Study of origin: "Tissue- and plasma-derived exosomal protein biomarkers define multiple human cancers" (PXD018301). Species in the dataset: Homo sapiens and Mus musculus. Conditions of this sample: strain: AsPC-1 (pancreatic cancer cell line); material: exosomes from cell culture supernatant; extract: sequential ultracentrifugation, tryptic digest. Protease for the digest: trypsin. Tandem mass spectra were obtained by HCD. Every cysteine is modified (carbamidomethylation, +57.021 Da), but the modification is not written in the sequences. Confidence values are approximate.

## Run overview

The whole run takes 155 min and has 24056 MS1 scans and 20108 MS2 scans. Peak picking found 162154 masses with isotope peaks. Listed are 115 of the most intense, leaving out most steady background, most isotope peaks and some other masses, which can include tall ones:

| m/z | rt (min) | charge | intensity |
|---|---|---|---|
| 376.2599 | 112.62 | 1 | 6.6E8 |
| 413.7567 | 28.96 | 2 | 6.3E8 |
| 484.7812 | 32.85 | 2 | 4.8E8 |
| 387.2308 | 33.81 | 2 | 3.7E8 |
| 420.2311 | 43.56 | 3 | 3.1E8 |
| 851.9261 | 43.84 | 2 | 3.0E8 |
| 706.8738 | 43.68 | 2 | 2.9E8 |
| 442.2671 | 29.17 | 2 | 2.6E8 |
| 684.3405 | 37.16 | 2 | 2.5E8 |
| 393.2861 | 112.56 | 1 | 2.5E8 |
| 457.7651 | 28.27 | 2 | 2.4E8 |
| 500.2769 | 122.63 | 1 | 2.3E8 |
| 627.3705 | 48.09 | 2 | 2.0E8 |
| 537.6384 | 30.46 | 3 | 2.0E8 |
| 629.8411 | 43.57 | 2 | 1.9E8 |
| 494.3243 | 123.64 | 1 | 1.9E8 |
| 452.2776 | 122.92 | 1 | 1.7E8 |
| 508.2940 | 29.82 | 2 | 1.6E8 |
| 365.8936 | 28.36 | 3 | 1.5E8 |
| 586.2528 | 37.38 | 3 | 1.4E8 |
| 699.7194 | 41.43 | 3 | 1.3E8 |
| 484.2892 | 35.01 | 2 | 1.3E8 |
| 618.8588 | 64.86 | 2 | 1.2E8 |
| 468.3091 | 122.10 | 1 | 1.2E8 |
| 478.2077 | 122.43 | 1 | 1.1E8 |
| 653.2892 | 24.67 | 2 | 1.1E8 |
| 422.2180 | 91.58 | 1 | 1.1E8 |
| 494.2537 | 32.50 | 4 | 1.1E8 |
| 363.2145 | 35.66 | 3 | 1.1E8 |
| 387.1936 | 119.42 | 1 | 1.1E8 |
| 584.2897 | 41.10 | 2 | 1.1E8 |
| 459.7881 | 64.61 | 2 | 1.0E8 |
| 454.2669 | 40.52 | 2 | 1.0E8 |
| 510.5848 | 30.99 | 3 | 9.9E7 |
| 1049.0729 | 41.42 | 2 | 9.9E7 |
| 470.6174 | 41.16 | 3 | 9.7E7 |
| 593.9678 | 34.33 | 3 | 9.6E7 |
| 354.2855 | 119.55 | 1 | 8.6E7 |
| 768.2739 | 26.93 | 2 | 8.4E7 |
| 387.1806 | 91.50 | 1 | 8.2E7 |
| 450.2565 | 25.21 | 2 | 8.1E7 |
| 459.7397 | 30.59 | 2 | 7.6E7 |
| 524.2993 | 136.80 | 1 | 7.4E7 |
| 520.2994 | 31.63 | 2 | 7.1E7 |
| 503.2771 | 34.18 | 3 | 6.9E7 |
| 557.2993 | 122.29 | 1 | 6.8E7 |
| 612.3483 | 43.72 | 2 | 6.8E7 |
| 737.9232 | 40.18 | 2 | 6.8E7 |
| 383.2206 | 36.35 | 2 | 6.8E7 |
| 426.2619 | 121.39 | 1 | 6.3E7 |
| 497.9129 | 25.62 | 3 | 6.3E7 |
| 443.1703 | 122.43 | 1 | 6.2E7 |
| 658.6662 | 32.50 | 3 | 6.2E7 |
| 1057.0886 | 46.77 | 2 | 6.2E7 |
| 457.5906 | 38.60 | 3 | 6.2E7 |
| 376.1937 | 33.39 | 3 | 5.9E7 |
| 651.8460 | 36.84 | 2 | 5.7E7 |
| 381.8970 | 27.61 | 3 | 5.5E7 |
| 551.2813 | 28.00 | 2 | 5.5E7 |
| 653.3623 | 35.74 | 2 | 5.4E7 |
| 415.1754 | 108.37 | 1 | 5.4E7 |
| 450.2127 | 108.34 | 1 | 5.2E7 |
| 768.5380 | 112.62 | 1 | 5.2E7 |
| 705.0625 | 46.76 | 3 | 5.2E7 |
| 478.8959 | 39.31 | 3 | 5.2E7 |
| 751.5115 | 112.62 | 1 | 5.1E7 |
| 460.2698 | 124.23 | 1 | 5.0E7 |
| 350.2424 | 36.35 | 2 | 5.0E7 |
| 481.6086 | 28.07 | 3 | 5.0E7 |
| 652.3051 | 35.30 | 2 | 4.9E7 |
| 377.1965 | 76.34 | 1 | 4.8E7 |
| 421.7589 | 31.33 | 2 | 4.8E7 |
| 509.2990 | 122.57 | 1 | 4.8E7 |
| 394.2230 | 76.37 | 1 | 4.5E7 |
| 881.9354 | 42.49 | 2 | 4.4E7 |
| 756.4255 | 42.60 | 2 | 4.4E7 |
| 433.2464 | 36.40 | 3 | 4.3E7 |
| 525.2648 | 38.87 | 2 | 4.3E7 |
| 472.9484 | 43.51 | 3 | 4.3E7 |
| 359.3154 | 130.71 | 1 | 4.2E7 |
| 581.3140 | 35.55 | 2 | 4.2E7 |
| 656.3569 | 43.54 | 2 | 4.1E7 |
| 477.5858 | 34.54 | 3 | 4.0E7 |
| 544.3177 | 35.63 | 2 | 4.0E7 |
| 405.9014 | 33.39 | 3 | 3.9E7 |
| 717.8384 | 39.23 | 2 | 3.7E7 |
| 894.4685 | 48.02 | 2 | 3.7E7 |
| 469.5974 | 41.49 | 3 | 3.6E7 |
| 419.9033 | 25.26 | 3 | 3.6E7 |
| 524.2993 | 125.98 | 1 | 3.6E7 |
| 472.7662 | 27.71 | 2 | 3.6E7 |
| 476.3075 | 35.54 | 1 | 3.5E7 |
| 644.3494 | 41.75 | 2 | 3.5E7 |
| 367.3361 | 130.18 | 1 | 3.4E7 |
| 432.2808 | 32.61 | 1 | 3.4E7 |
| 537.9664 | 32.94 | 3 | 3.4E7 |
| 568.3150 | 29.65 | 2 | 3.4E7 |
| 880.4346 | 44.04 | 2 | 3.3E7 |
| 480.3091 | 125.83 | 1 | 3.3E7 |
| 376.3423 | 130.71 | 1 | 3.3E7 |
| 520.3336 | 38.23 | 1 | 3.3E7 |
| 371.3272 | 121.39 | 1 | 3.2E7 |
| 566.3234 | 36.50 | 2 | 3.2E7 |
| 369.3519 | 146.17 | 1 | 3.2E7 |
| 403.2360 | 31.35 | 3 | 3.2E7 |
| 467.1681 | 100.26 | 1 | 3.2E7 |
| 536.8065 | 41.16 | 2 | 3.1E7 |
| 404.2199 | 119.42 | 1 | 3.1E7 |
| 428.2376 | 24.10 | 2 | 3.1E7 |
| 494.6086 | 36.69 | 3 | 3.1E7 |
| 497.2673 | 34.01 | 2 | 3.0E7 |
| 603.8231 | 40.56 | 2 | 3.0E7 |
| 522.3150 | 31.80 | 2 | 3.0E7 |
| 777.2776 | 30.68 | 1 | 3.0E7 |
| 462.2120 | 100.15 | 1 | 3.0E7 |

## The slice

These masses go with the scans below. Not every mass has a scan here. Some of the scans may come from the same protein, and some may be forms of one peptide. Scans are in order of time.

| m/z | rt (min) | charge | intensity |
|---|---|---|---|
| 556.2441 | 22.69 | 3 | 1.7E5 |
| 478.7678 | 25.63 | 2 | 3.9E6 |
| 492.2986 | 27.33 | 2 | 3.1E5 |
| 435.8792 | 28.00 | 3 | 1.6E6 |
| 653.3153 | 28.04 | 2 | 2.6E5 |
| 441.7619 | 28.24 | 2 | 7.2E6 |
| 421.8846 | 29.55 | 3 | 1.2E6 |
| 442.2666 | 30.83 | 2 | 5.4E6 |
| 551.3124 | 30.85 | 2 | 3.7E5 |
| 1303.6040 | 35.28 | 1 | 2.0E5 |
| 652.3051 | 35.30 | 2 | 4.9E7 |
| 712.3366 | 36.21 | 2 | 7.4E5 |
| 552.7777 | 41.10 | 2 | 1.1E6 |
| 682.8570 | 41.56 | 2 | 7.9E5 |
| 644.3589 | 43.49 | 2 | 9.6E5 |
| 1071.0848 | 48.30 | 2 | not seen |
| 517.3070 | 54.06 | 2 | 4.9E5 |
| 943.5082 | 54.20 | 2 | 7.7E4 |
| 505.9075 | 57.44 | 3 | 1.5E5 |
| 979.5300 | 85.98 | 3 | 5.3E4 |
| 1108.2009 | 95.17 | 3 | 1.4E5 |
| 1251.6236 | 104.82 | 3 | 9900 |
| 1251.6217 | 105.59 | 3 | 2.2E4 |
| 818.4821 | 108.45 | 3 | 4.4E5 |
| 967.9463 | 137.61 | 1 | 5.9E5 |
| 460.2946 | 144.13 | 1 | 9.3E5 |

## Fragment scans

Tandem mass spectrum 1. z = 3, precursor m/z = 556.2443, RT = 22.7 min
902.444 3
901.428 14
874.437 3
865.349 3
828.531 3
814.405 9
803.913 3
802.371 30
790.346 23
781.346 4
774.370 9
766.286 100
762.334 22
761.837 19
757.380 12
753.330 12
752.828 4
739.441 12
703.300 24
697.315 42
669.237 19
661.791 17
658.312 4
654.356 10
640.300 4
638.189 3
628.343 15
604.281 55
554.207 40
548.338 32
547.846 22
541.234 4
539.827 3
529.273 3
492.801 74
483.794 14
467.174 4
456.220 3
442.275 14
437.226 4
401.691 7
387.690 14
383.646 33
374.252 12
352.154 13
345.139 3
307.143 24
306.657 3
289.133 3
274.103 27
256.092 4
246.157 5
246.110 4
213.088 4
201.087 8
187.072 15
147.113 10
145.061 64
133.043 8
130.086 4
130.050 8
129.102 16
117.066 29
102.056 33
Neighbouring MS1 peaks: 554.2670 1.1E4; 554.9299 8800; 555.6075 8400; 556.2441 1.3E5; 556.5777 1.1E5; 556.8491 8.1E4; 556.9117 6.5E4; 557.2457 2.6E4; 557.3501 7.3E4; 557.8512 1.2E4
Peak annotations: 102.056 is immonium E, 117.066 is a2, 129.102 is y1-H2O, 130.086 is y1-NH3, 133.043 is immonium C(cam), 145.061 is b2, 147.113 is y1, 187.072 is int(GE), 201.087 is int(EA), 213.088 is int(PD), 246.110 is a3, 256.092 is b3-H2O, 274.103 is b3, 289.133 is y2-H2O, 307.143 is y2, 345.139 is b4, 352.154 is b7^2, 383.646 is y6^2, 401.691 is b8^2, 442.275 is int(SRVV), 467.174 is y3, 554.207 is y4, 604.281 is y10^2, 661.791 is y11^2, 669.237 is y5, 697.315 is y12^2, 703.300 is b7, 752.828 is y13-H2O^2, 761.837 is y13^2, 762.334 is y13^2 isotope, 766.286 is y6, 774.370 is a8, 781.346 is y14-H2O^2, 790.346 is y14^2, 802.371 is b8, 865.349 is y7
Interpretation: SGEADSRVVPDSCCK [99%]

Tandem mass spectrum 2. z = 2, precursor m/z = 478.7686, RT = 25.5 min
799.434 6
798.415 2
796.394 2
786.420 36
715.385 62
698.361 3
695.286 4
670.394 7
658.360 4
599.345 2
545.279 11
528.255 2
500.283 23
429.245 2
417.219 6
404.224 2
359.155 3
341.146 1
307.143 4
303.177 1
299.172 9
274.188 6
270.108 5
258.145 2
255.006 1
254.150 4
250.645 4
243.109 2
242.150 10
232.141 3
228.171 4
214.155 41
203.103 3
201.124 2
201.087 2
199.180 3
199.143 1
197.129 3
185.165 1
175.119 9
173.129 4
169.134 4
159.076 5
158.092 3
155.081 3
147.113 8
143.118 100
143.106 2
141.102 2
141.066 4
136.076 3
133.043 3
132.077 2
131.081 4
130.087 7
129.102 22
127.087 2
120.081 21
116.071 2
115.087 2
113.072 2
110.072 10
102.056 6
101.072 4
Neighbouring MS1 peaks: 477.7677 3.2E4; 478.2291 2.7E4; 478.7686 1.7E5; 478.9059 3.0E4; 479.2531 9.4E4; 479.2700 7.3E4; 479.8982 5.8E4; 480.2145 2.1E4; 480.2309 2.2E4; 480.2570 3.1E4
Peak annotations: 101.072 is immonium Q, 158.092 is y1-NH3, 175.119 is y1, 214.155 is a2, 232.141 is y2, 242.150 is b2, 243.109 is int(GAGG), 299.172 is b3, 417.219 is y5, 528.255 is y6-NH3, 545.279 is y6, 658.360 is y7, 698.361 is y8-NH3, 715.385 is y8
Interpretation: LQGLQGAGGR [98%]

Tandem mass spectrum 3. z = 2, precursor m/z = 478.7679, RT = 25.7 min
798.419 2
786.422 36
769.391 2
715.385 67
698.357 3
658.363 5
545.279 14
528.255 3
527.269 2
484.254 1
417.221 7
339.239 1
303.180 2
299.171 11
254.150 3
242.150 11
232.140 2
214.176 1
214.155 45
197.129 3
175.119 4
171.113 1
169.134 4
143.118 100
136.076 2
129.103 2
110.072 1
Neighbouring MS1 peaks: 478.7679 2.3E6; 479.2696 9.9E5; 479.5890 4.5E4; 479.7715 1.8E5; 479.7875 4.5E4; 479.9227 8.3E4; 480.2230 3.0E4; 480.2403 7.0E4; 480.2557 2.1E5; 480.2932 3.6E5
The same precursor as scan 2 and at about the same time. Shared peaks include scan 2's b2, b3, y1, y2, y5, y6, y7 and y8.
Peak annotations: 143.118 is int(GL-CO), 171.113 is int(GL), 175.119 is y1, 214.155 is a2, 232.140 is y2, 242.150 is b2, 299.171 is b3, 417.221 is y5, 528.255 is y6-NH3, 545.279 is y6, 658.363 is y7, 698.357 is y8-NH3, 715.385 is y8
Interpretation: LQGLQGAGGR [99%]

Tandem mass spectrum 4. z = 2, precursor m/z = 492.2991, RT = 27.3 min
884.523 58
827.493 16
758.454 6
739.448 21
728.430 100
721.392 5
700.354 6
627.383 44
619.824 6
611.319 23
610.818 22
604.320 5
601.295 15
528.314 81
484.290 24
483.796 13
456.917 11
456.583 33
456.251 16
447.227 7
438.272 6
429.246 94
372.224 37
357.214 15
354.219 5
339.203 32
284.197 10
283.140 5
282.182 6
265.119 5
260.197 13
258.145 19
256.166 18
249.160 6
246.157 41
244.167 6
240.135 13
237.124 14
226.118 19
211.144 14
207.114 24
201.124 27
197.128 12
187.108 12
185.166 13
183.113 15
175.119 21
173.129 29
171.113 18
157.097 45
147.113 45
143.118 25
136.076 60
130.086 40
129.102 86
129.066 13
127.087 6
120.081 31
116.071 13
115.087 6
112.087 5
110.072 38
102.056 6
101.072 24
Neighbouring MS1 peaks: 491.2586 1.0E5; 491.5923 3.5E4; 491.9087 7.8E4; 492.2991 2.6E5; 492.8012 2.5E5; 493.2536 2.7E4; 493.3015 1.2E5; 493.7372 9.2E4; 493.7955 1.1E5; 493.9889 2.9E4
Peak annotations: 101.072 is immonium Q, 129.102 is a2, 130.086 is y1-NH3, 147.113 is y1, 157.097 is b2, 173.129 is int(VT-CO), 183.113 is int(VT-H2O), 201.124 is int(VT), 226.118 is int(PQ), 256.166 is b3, 258.145 is y2-NH3, 283.140 is int(GPQ), 339.203 is b4-H2O, 357.214 is b4, 372.224 is y3, 429.246 is y4, 438.272 is b5-H2O, 528.314 is y5, 627.383 is y6, 728.430 is y7, 827.493 is y8, 884.523 is y9
Interpretation: VGVTVVGPQK [99%]

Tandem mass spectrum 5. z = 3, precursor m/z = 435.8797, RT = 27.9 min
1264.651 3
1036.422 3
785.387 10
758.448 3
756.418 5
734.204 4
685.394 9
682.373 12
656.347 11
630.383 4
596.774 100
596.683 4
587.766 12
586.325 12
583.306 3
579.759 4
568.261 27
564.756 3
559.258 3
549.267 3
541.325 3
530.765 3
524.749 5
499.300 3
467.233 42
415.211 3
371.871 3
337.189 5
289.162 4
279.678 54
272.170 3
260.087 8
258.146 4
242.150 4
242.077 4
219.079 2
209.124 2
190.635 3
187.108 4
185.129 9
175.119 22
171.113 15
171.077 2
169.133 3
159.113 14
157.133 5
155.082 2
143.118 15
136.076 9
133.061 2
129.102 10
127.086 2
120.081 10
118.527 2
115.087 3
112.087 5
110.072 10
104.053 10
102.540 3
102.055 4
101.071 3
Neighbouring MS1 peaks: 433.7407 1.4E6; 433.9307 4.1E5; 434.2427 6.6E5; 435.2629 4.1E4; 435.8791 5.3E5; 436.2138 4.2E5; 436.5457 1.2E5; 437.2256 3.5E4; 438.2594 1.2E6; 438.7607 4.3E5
Peak annotations: 102.055 is immonium E, 104.053 is immonium M, 112.087 is immonium R-NH3, 143.118 is a2, 171.113 is b2, 175.119 is y1, 242.150 is b3, 279.678 is y4^2, 289.162 is y2, 337.189 is y5^2, 541.325 is y4-NH3, 559.258 is y9-H2O^2, 568.261 is y9^2, 587.766 is y10-H2O^2, 596.774 is y10^2, 656.347 is y5-NH3, 785.387 is y6-NH3
Interpretation: LGADM(+15.99)EDLRNR [99%]

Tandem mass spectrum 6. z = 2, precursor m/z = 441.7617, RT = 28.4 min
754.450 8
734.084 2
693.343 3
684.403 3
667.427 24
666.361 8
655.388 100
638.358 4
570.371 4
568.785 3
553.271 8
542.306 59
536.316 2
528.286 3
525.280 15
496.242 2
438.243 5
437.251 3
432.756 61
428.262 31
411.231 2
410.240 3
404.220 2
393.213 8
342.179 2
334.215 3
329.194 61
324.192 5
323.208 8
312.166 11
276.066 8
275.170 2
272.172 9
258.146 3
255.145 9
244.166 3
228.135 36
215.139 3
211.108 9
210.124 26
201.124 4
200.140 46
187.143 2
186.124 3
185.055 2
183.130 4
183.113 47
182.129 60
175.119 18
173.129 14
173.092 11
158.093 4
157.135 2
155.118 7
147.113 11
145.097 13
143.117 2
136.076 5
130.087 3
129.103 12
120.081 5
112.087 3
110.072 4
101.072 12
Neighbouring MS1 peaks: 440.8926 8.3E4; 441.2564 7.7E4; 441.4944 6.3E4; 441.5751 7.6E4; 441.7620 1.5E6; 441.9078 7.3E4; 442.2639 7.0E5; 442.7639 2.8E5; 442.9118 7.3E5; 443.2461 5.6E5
Peak annotations: 101.072 is a1, 112.087 is immonium R-NH3, 158.093 is y1-NH3, 175.119 is y1, 200.140 is a2, 210.124 is b2-H2O, 211.108 is b2-NH3, 228.135 is b2, 255.145 is y2-NH3, 272.172 is y2, 312.166 is y3-NH3, 323.208 is b3-H2O, 324.192 is b3-NH3, 329.194 is y3, 428.262 is y4, 432.756 is precursor-H2O^2, 437.251 is b4-H2O, 525.280 is y5-NH3, 536.316 is b5-H2O, 542.306 is y5, 638.358 is y6-NH3, 655.388 is y6
Interpretation: QVLNVGPR [99%]

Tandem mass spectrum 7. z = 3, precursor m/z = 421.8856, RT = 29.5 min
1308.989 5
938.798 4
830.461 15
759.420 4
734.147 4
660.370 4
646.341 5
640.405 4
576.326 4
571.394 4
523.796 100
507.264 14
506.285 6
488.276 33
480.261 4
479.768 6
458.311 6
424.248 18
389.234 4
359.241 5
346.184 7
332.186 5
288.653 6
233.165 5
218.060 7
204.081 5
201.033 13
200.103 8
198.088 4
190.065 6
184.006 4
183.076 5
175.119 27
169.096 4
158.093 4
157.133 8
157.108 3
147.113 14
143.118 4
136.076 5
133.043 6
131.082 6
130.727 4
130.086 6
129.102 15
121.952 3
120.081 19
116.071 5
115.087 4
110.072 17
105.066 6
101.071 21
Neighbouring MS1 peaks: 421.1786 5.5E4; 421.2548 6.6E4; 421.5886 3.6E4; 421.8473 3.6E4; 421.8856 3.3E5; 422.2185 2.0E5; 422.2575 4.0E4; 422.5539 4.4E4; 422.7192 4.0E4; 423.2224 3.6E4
Peak annotations: 101.071 is immonium Q, 120.081 is immonium F, 133.043 is immonium C(cam), 157.108 is y1-H2O, 158.093 is y1-NH3, 175.119 is y1, 190.065 is a2, 200.103 is int(AQ), 218.060 is b2, 332.186 is y6^2, 424.248 is y8^2, 479.768 is y9-NH3^2, 488.276 is y9^2, 507.264 is y5, 523.796 is y10^2, 646.341 is y6-NH3, 759.420 is y7-NH3, 830.461 is y8-NH3
Interpretation: GCAQALRGFGAR [99%]

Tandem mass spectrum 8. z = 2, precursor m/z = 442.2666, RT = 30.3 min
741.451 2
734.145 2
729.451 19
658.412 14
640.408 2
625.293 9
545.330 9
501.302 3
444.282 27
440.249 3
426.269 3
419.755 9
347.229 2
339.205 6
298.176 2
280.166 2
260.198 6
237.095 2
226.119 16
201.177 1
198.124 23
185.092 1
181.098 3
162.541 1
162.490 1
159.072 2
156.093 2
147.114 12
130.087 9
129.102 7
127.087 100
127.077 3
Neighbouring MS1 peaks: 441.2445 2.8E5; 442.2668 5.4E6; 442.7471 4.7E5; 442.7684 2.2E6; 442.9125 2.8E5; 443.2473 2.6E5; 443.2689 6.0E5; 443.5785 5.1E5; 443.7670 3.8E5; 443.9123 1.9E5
Peak annotations: 129.102 is y1-H2O, 130.087 is y1-NH3, 147.114 is y1, 198.124 is a2, 226.119 is b2, 260.198 is y2, 280.166 is int(LSP-H2O), 298.176 is int(LSP), 426.269 is y4-H2O, 440.249 is b4, 444.282 is y4, 640.408 is y6-H2O, 658.412 is y6
Interpretation: PQTLSPLK [85%] / PQLTSPLK [15%]
The order of two neighbouring residues is in doubt.

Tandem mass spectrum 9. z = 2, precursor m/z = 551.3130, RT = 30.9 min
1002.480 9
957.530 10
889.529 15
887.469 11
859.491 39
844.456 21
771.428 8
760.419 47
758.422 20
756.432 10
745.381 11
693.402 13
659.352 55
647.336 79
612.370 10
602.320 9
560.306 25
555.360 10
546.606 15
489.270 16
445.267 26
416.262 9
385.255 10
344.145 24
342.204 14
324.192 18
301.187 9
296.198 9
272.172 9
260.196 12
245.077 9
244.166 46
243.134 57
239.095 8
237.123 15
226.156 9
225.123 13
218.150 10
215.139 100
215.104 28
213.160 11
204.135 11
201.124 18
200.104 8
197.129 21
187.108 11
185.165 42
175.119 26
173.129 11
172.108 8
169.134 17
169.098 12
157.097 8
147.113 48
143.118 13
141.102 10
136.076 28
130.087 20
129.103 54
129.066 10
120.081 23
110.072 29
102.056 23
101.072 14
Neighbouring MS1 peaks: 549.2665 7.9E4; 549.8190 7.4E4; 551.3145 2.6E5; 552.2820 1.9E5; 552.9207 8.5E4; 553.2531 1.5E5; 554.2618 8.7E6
Peak annotations: 101.072 is int(AG-CO), 102.056 is a1, 129.066 is int(AG), 129.103 is y1-H2O, 130.087 is y1-NH3, 147.113 is y1, 173.129 is int(LS-CO), 185.165 is int(IV-CO), 201.124 is int(LS), 213.160 is int(IV), 215.139 is a2, 225.123 is b2-H2O, 226.156 is y2-H2O, 243.134 is b2, 244.166 is y2, 324.192 is b3-H2O, 342.204 is b3, 489.270 is y5, 560.306 is y6, 647.336 is y7, 760.419 is y8, 859.491 is y9
Interpretation: EIVLSAGSTPK [99%]

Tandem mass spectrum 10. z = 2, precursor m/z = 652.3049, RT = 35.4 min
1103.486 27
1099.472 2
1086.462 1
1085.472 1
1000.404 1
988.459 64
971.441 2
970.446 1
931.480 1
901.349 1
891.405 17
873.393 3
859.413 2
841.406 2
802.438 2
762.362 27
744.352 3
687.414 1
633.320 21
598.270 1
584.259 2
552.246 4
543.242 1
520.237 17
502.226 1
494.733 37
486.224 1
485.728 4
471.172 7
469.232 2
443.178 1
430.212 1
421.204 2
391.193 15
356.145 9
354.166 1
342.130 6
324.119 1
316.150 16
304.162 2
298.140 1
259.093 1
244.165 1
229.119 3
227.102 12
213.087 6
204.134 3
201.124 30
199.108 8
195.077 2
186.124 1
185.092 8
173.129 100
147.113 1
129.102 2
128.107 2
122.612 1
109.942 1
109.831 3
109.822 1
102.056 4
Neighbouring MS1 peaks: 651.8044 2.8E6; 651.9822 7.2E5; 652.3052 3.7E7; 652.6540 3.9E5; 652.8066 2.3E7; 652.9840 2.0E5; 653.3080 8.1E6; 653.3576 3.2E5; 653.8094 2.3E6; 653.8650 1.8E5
Peak annotations: 102.056 is immonium E, 173.129 is a2, 201.124 is b2, 298.140 is int(VES-H2O), 304.162 is y2, 316.150 is int(VES), 356.145 is int(EPE), 391.193 is y3, 469.232 is int(IEPE), 502.226 is y4-H2O, 520.237 is y4, 543.242 is y9-H2O^2, 552.246 is y9^2, 584.259 is int(PEEVE), 1085.472 is y9-H2O, 1086.462 is y9-NH3, 1103.486 is y9
Interpretation: SIEPEEVESRE [90%]

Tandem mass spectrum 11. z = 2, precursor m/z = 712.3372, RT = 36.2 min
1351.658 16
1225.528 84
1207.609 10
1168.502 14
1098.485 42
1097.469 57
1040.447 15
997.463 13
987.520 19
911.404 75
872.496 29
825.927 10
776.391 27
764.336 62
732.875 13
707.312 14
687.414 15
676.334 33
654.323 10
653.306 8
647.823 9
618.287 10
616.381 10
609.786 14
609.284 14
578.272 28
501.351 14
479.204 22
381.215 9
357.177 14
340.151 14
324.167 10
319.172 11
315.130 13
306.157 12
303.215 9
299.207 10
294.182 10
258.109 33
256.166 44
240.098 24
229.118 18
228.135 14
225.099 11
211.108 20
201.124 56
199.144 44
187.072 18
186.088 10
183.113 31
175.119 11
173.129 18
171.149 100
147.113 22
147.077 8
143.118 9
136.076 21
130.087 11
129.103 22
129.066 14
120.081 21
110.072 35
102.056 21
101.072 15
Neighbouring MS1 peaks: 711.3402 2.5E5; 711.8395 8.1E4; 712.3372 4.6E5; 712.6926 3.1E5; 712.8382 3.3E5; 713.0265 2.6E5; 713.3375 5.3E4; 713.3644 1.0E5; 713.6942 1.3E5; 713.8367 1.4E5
Peak annotations: 101.072 is int(GA-CO), 102.056 is immonium E, 120.081 is immonium F, 129.066 is int(GA), 171.149 is a2, 175.119 is y1, 186.088 is int(GAG), 187.072 is int(GE), 199.144 is b2, 201.124 is int(EV-CO), 211.108 is int(EV-H2O), 228.135 is int(VGA), 229.118 is int(EV), 240.098 is int(AGE-H2O), 256.166 is b3, 258.109 is int(AGE), 315.130 is int(GAGE), 319.172 is y3, 479.204 is y4, 578.272 is y5, 707.312 is y6, 764.336 is y7, 911.404 is y8, 1040.447 is y9, 1097.469 is y10, 1168.502 is y11, 1225.528 is y12
Interpretation: VVGAGEFGEVCSGR [99%]
Probably co-isolated: VSHTVEDCLSFK [z=2] - 147.113 is y1, 294.182 is y2, 324.167 is b3, 381.215 is y3, 654.323 is y5, 997.463 is y8

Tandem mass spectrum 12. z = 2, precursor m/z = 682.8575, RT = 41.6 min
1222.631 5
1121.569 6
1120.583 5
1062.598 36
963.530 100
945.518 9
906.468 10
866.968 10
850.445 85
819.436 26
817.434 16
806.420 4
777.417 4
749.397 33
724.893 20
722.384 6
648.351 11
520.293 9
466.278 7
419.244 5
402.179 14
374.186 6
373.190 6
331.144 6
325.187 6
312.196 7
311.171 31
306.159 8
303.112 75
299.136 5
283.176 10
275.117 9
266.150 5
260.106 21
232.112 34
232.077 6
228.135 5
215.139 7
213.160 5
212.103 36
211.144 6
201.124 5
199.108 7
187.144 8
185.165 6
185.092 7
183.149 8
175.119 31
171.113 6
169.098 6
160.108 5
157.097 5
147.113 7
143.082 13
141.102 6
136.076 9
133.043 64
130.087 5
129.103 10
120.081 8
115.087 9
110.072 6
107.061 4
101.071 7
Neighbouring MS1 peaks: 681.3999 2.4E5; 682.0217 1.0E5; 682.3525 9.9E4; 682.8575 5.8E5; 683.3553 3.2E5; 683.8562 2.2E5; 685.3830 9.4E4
Peak annotations: 101.071 is immonium Q, 115.087 is a2, 133.043 is immonium C(cam), 143.082 is b2, 175.119 is y1, 185.165 is int(VL-CO), 187.144 is int(LT-CO), 213.160 is int(VL), 215.139 is int(LT), 232.077 is int(AC), 232.112 is int(CV-CO), 260.106 is int(CV), 275.117 is a3, 303.112 is b3, 306.159 is y2, 331.144 is int(ACV), 373.190 is int(CVL), 374.186 is a4, 402.179 is b4, 419.244 is y3, 520.293 is y4, 648.351 is y5, 749.397 is y6, 850.445 is y7, 945.518 is y8-H2O, 963.530 is y8, 1062.598 is y9, 1222.631 is y10
Interpretation: AACVLTTQTLMR [99%]

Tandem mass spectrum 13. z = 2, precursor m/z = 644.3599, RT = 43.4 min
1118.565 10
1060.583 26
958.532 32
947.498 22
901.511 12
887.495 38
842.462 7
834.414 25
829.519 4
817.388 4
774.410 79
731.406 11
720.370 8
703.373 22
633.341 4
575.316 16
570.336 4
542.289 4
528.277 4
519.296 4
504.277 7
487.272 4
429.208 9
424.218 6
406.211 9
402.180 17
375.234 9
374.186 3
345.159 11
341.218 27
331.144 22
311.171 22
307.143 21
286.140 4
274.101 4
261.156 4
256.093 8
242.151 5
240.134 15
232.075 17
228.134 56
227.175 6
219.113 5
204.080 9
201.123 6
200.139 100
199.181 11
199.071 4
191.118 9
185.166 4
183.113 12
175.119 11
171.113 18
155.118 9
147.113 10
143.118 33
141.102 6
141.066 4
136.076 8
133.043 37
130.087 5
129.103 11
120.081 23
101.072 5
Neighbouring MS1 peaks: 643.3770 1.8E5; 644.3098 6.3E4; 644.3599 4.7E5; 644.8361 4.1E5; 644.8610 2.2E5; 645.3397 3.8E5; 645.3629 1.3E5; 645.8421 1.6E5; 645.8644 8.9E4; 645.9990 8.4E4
Peak annotations: 129.103 is y1-H2O, 130.087 is y1-NH3, 133.043 is immonium C(cam), 147.113 is y1, 200.139 is a2, 228.134 is b2, 307.143 is y2, 341.218 is b3, 406.211 is y3, 429.208 is int(INSN), 519.296 is y4, 633.341 is y5, 720.370 is y6, 817.388 is y7-NH3, 834.414 is y7, 947.498 is y8, 1060.583 is y9
Interpretation: NILINSNLVCK [99%]
Probably co-isolated: GLCAIAQAESLR [z=2] - 171.113 is b2, 175.119 is y1, 331.144 is b3, 375.234 is y3, 402.180 is b4, 504.277 is y4, 575.316 is y5, 703.373 is y6, 774.410 is y7, 887.495 is y8, 958.532 is y9, 1118.565 is y10

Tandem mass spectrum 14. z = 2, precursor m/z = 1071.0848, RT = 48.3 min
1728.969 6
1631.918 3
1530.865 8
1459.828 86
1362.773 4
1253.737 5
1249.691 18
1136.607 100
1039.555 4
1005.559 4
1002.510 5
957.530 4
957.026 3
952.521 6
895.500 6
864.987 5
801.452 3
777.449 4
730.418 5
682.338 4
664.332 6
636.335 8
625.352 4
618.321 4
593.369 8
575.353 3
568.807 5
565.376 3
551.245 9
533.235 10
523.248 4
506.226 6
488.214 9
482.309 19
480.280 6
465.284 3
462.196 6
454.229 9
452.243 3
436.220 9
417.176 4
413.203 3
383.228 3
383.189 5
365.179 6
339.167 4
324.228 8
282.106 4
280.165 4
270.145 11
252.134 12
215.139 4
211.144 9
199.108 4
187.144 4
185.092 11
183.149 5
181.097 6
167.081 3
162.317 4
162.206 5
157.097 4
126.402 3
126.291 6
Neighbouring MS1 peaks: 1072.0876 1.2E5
Peak annotations: none
Interpretation: no reliable match

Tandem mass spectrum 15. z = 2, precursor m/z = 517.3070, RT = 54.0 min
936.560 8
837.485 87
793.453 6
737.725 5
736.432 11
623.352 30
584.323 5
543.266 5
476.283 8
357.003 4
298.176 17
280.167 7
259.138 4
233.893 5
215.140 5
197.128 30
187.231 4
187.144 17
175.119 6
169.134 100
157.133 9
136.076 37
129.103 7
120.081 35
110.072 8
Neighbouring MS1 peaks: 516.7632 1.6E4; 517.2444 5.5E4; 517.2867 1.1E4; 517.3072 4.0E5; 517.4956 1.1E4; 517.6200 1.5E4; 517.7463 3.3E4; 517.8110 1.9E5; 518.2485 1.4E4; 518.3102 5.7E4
Peak annotations: 120.081 is immonium F, 169.134 is a2, 175.119 is y1, 187.144 is int(TL-CO), 197.128 is b2, 215.140 is int(TL), 259.138 is y2-NH3, 280.167 is b3-H2O, 298.176 is b3, 476.283 is y4, 623.352 is y5, 736.432 is y6, 837.485 is y7, 936.560 is y8
Interpretation: PVTLFSLTR [99%]

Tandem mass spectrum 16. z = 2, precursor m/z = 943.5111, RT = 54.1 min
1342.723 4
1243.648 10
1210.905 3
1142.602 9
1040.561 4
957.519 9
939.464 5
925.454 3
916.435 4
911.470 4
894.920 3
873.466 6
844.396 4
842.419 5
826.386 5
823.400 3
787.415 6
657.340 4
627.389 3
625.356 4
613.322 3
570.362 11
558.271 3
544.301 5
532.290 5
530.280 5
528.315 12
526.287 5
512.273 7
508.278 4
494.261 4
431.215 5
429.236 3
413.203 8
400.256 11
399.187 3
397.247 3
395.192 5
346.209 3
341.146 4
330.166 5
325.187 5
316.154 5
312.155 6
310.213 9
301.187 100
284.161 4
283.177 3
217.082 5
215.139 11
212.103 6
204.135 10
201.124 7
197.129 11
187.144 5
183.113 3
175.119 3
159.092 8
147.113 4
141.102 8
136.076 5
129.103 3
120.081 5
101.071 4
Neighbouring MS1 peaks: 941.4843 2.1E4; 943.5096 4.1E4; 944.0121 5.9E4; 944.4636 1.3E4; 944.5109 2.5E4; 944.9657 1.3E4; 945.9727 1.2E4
Peak annotations: 101.071 is immonium Q, 129.103 is y1-H2O, 147.113 is y1, 187.144 is a2, 197.129 is b2-H2O, 215.139 is b2, 310.213 is b3-H2O, 312.155 is int(LSE-H2O), 325.187 is int(GAVP), 330.166 is int(LSE), 397.247 is b4-H2O, 429.236 is int(LSEV), 431.215 is int(TLSE), 526.287 is b5-H2O, 544.301 is b5, 613.322 is y12-H2O^2, 625.356 is b6-H2O, 957.519 is y9, 1142.602 is b11, 1243.648 is y12, 1342.723 is y13
Interpretation: LTLSEVTGQGK(+27.99)CLGAVPK [35%]

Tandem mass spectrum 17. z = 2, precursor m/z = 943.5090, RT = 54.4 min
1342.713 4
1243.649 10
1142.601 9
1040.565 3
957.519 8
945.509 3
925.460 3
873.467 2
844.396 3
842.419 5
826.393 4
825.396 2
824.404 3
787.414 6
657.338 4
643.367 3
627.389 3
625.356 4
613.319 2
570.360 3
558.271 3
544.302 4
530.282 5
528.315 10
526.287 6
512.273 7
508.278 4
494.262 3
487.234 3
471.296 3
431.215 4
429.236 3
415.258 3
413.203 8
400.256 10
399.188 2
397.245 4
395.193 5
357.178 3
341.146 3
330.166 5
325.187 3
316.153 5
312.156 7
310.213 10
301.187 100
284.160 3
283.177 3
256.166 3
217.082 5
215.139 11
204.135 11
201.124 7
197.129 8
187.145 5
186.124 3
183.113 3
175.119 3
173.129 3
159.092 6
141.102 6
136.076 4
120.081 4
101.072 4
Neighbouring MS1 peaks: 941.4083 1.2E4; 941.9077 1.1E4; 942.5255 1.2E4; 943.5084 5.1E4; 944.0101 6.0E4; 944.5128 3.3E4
Peak annotations: 101.072 is immonium Q, 187.145 is a2, 197.129 is b2-H2O, 215.139 is b2, 310.213 is b3-H2O, 312.156 is int(LSE-H2O), 316.153 is int(SEV), 325.187 is int(GAVP), 330.166 is int(LSE), 397.245 is b4-H2O, 415.258 is b4, 429.236 is int(LSEV), 431.215 is int(TLSE), 471.296 is y5, 487.234 is int(GK(+27.99)CL), 526.287 is b5-H2O, 544.302 is b5, 613.319 is y12-H2O^2, 625.356 is b6-H2O, 643.367 is b6, 957.519 is y9, 1142.601 is b11, 1243.649 is y12, 1342.713 is y13
Interpretation: LTLSEVTGQGK(+27.99)CLGAVPK [35%]

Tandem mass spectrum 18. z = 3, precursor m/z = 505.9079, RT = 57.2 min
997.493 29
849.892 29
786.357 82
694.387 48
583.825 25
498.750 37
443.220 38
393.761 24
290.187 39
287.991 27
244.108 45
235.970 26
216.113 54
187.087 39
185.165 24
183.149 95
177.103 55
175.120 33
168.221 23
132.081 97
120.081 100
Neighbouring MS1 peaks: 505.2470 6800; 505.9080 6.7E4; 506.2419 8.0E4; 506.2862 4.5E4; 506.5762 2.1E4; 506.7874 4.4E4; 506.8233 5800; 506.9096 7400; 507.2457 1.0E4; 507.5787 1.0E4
Peak annotations: 120.081 is immonium F, 175.120 is y1, 216.113 is a2, 244.108 is b2, 443.220 is y3, 498.750 is y8^2, 786.357 is y6
Interpretation: GWFEPIVEDMHR [90%]

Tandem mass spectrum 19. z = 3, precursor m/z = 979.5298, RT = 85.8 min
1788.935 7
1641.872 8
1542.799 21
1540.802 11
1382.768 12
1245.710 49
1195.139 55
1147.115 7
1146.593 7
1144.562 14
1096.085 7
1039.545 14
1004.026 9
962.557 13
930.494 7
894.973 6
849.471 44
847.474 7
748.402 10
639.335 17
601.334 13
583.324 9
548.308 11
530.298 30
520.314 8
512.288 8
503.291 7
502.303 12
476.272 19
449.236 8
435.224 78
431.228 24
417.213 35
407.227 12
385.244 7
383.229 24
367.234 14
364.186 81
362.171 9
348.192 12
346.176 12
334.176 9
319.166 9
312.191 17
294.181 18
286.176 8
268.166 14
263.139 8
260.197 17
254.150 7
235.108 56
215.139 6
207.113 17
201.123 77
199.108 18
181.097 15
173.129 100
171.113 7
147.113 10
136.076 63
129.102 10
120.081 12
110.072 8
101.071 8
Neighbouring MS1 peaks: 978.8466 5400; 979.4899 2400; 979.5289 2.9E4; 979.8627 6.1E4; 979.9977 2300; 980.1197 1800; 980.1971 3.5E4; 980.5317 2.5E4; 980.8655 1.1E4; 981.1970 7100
Peak annotations: 110.072 is immonium H, 120.081 is immonium F, 129.102 is y1-H2O, 136.076 is immonium Y, 147.113 is y1, 171.113 is int(PT-CO), 173.129 is a2, 181.097 is int(PT-H2O), 199.108 is int(PT), 201.123 is b2, 207.113 is int(YA-CO), 215.139 is int(TI), 235.108 is int(YA), 260.197 is y2, 263.139 is int(VY), 268.166 is int(TIA-H2O), 286.176 is int(TIA), 294.181 is int(LPT-H2O), 312.191 is int(LPT), 334.176 is int(VYA), 346.176 is b3-H2O, 348.192 is int(YAL), 364.186 is b3, 383.229 is int(ALPT), 407.227 is a4, 417.213 is b4-H2O, 435.224 is b4, 476.272 is y4, 520.314 is a5, 530.298 is b5-H2O, 548.308 is b5, 601.334 is int(PTIAFA), 639.335 is y5, 849.471 is y7, 930.494 is y16^2, 962.557 is y8, 1004.026 is y17^2, 1039.545 is y18^2, 1096.085 is y19^2, 1195.139 is y21^2, 1245.710 is y11, 1382.768 is y12, 1542.799 is y13, 1641.872 is y14
Interpretation: TVYALPTIAFAFVCHPSVLPIYSELK [99%]

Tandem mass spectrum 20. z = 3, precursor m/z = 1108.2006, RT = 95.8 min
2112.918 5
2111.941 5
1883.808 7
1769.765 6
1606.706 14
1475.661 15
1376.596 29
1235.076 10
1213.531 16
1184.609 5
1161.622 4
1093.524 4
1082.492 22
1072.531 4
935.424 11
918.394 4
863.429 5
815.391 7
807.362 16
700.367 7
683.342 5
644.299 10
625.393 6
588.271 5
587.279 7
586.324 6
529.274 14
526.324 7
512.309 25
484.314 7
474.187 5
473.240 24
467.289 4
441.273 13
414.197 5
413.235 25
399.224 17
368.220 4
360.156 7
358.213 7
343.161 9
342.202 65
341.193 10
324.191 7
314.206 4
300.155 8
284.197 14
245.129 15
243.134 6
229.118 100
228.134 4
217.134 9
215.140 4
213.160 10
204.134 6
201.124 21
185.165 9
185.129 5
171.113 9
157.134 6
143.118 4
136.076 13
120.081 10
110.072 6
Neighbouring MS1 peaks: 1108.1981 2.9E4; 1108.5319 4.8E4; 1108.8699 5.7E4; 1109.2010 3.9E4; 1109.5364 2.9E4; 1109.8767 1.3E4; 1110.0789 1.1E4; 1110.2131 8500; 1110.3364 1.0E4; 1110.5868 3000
Peak annotations: 110.072 is immonium H, 120.081 is immonium F, 136.076 is immonium Y, 143.118 is int(VA-CO), 157.134 is int(AI-CO), 171.113 is int(VA), 185.129 is int(AI), 185.165 is int(IV-CO), 201.124 is a2, 204.134 is y2, 213.160 is int(IV), 215.140 is int(EI-CO), 217.134 is int(PF-CO), 228.134 is int(IN), 229.118 is b2, 243.134 is int(EI), 245.129 is int(PF), 284.197 is int(IVA), 314.206 is a3, 324.191 is b3-H2O, 341.193 is y3, 342.202 is b3, 343.161 is int(IND), 358.213 is int(PFI), 360.156 is int(DPF), 414.197 is int(AIND), 441.273 is b4, 473.240 is int(DPFI), 484.314 is a5, 512.309 is b5, 529.274 is y5, 586.324 is int(PFIDL), 625.393 is b6, 644.299 is y6, 700.367 is int(PFIDLN), 807.362 is y7, 918.394 is y8-NH3, 935.424 is y8, 1082.492 is y9, 1213.531 is y10, 1235.076 is y20^2, 1376.596 is y11, 1475.661 is y12, 1606.706 is y13, 1769.765 is y14, 1883.808 is y15
Interpretation: VEIVAINDPFIDLNYMVYMFQYDSTHGK [99%]

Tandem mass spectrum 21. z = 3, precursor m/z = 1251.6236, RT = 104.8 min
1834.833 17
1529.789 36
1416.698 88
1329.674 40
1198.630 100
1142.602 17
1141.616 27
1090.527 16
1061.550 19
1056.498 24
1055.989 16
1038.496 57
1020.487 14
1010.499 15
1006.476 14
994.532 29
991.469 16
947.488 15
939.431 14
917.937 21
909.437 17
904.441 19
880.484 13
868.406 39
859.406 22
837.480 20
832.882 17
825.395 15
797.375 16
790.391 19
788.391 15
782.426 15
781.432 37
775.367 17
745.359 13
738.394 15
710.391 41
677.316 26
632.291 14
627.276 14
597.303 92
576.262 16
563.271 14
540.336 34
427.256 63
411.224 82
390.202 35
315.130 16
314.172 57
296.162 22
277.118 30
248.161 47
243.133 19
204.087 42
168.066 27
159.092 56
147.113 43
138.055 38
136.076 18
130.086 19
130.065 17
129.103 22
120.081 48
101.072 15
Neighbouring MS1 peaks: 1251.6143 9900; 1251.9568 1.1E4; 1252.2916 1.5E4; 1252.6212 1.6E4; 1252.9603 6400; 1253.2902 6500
Peak annotations: 101.072 is immonium Q, 120.081 is immonium F, 129.103 is y1-H2O, 130.086 is y1-NH3, 136.076 is immonium Y, 147.113 is y1, 159.092 is immonium W, 243.133 is int(EL), 248.161 is y2, 277.118 is int(FE), 315.130 is int(QDA), 390.202 is int(FEL), 411.224 is y3, 597.303 is y4, 627.276 is int(PSAQQD), 710.391 is y5, 745.359 is b6, 775.367 is b14^2, 781.432 is y6, 832.882 is b15^2, 859.406 is b16-H2O^2, 868.406 is b16^2, 880.484 is y7, 909.437 is b17-NH3^2, 917.937 is b17^2, 939.431 is b8, 991.469 is b18^2, 994.532 is y8, 1010.499 is a9, 1020.487 is b9-H2O, 1038.496 is b9, 1055.989 is b19^2, 1056.498 is b19^2 isotope, 1141.616 is y9, 1198.630 is y10, 1329.674 is y11, 1416.698 is y12, 1529.789 is y13
Interpretation: WTDTLQGHVPSAQQDAVFELISMGFNVALWYTK [99%]

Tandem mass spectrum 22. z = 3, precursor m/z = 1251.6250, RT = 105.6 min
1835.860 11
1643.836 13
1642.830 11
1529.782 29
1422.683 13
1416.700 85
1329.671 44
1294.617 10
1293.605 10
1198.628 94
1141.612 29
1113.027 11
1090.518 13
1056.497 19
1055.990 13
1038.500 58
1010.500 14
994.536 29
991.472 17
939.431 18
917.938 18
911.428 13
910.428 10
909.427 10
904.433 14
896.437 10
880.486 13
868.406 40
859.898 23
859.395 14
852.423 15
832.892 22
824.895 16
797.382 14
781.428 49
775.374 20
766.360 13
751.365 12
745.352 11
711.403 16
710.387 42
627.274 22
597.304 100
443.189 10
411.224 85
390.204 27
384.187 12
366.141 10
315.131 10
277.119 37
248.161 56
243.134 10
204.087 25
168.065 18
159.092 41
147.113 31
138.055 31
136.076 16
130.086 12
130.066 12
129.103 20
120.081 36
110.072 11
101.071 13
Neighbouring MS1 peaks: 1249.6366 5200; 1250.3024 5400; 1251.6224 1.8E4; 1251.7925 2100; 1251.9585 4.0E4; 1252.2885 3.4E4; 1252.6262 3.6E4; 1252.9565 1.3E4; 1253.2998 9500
Same precursor as scan 21. The peaks in common include scan 21's y6, y7, y8, y9, y10, y11, y12 and y13.
Peak annotations: 101.071 is immonium Q, 110.072 is immonium H, 120.081 is immonium F, 129.103 is y1-H2O, 130.086 is y1-NH3, 136.076 is immonium Y, 147.113 is y1, 159.092 is immonium W, 243.134 is int(EL), 248.161 is y2, 277.119 is int(FE), 315.131 is int(QDA), 384.187 is int(PSAQ), 390.204 is int(FEL), 411.224 is y3, 443.189 is int(AQQD), 597.304 is y4, 627.274 is int(PSAQQD), 710.387 is y5, 745.352 is b6, 775.374 is b14^2, 781.428 is y6, 832.892 is b15^2, 859.395 is b16-H2O^2, 859.898 is b16-NH3^2, 868.406 is b16^2, 880.486 is y7, 909.427 is b17-NH3^2, 917.938 is b17^2, 939.431 is b8, 991.472 is b18^2, 994.536 is y8, 1010.500 is a9, 1038.500 is b9, 1055.990 is b19^2, 1056.497 is b19^2 isotope, 1141.612 is y9, 1198.628 is y10, 1329.671 is y11, 1416.700 is y12, 1529.782 is y13
Interpretation: WTDTLQGHVPSAQQDAVFELISMGFNVALWYTK [99%]

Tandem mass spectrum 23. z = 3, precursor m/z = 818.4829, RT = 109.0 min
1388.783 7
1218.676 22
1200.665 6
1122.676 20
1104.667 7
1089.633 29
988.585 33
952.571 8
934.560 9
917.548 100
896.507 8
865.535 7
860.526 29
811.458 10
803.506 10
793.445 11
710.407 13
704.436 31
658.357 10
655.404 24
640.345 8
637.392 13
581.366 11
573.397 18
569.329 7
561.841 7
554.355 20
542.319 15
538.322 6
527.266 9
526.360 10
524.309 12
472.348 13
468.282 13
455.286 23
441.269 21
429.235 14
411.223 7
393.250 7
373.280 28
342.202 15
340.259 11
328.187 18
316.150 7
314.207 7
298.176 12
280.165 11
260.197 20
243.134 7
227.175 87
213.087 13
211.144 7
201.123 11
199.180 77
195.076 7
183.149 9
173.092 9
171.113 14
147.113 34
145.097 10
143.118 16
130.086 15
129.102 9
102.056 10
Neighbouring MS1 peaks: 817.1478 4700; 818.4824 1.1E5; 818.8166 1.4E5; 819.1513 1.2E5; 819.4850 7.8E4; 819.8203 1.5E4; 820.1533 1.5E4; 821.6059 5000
Peak annotations: none
Interpretation: none found

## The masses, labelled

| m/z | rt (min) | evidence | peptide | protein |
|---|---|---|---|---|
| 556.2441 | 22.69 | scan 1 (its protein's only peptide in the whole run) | SGEADSRVVPDSCCK | Cd151 (rests on one peptide) |
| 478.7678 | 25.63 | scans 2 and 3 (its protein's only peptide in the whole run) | LQGLQGAGGR | Kif1c (rests on one peptide) |
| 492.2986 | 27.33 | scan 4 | VGVTVVGPQK | EPHA3 |
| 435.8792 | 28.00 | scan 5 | LGADM(+15.99)EDLRNR | Apoe |
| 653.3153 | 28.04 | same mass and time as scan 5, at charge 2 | LGADM(+15.99)EDLRNR | Apoe |
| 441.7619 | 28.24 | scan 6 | QVLNVGPR | env |
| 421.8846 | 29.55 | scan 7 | GCAQALRGFGAR | AHCY |
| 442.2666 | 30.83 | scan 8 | PQTLSPLK | Dync1h1 |
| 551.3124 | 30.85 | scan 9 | EIVLSAGSTPK | Dync1h1 |
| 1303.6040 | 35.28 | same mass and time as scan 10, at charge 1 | SIEPEEVESRE | env |
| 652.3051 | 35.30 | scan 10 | SIEPEEVESRE | env |
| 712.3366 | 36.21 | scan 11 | VVGAGEFGEVCSGR | EPHA3 |
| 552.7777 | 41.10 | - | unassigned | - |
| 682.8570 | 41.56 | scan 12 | AACVLTTQTLMR | Dip2b |
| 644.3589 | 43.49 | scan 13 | NILINSNLVCK | EPHA3 (or a close relative) |
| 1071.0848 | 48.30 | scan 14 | unassigned | - |
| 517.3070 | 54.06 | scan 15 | PVTLFSLTR | env |
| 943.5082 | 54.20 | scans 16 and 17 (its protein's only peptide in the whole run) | LTLSEVTGQGK(+27.99)CLGAVPK (only a guess) | Fv4, if the peptide is right (rests on one peptide) |
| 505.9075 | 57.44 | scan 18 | GWFEPIVEDMHR | Apoe |
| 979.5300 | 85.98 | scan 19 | TVYALPTIAFAFVCHPSVLPIYSELK | SLC38A1 |
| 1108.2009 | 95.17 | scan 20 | VEIVAINDPFIDLNYMVYMFQYDSTHGK | Gapdh |
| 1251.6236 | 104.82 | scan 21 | WTDTLQGHVPSAQQDAVFELISMGFNVALWYTK | Brox |
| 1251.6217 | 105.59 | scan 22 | WTDTLQGHVPSAQQDAVFELISMGFNVALWYTK | Brox |
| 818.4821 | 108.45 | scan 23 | unassigned | - |
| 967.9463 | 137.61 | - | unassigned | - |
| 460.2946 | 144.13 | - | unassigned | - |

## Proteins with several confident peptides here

- Scans 4, 11 and 13: 3 peptides of Ephrin type-A receptor 3 (EPHA3, P29320, Homo sapiens). These scans cover residues 626-639, 751-761 and 954-963 of its 983 residues. 1 of the peptides could also come from a close relative.
- Scans 5 and 18: 2 peptides of Apolipoprotein E (Apoe, P08226, Mus musculus). These scans cover residues 114-124 and 273-284 of its 311 residues.
- Scans 6, 10 and 15: 3 peptides of Putative envelope protein (env, G4V4Z0, Mus musculus). These scans cover residues 219-235 and 635-645 of its 645 residues.
- Scans 8 and 9: 2 peptides of Cytoplasmic dynein 1 heavy chain 1 (Dync1h1, Q9JHU4, Mus musculus). These scans cover residues 3911-3921 and 4390-4397 of its 4644 residues.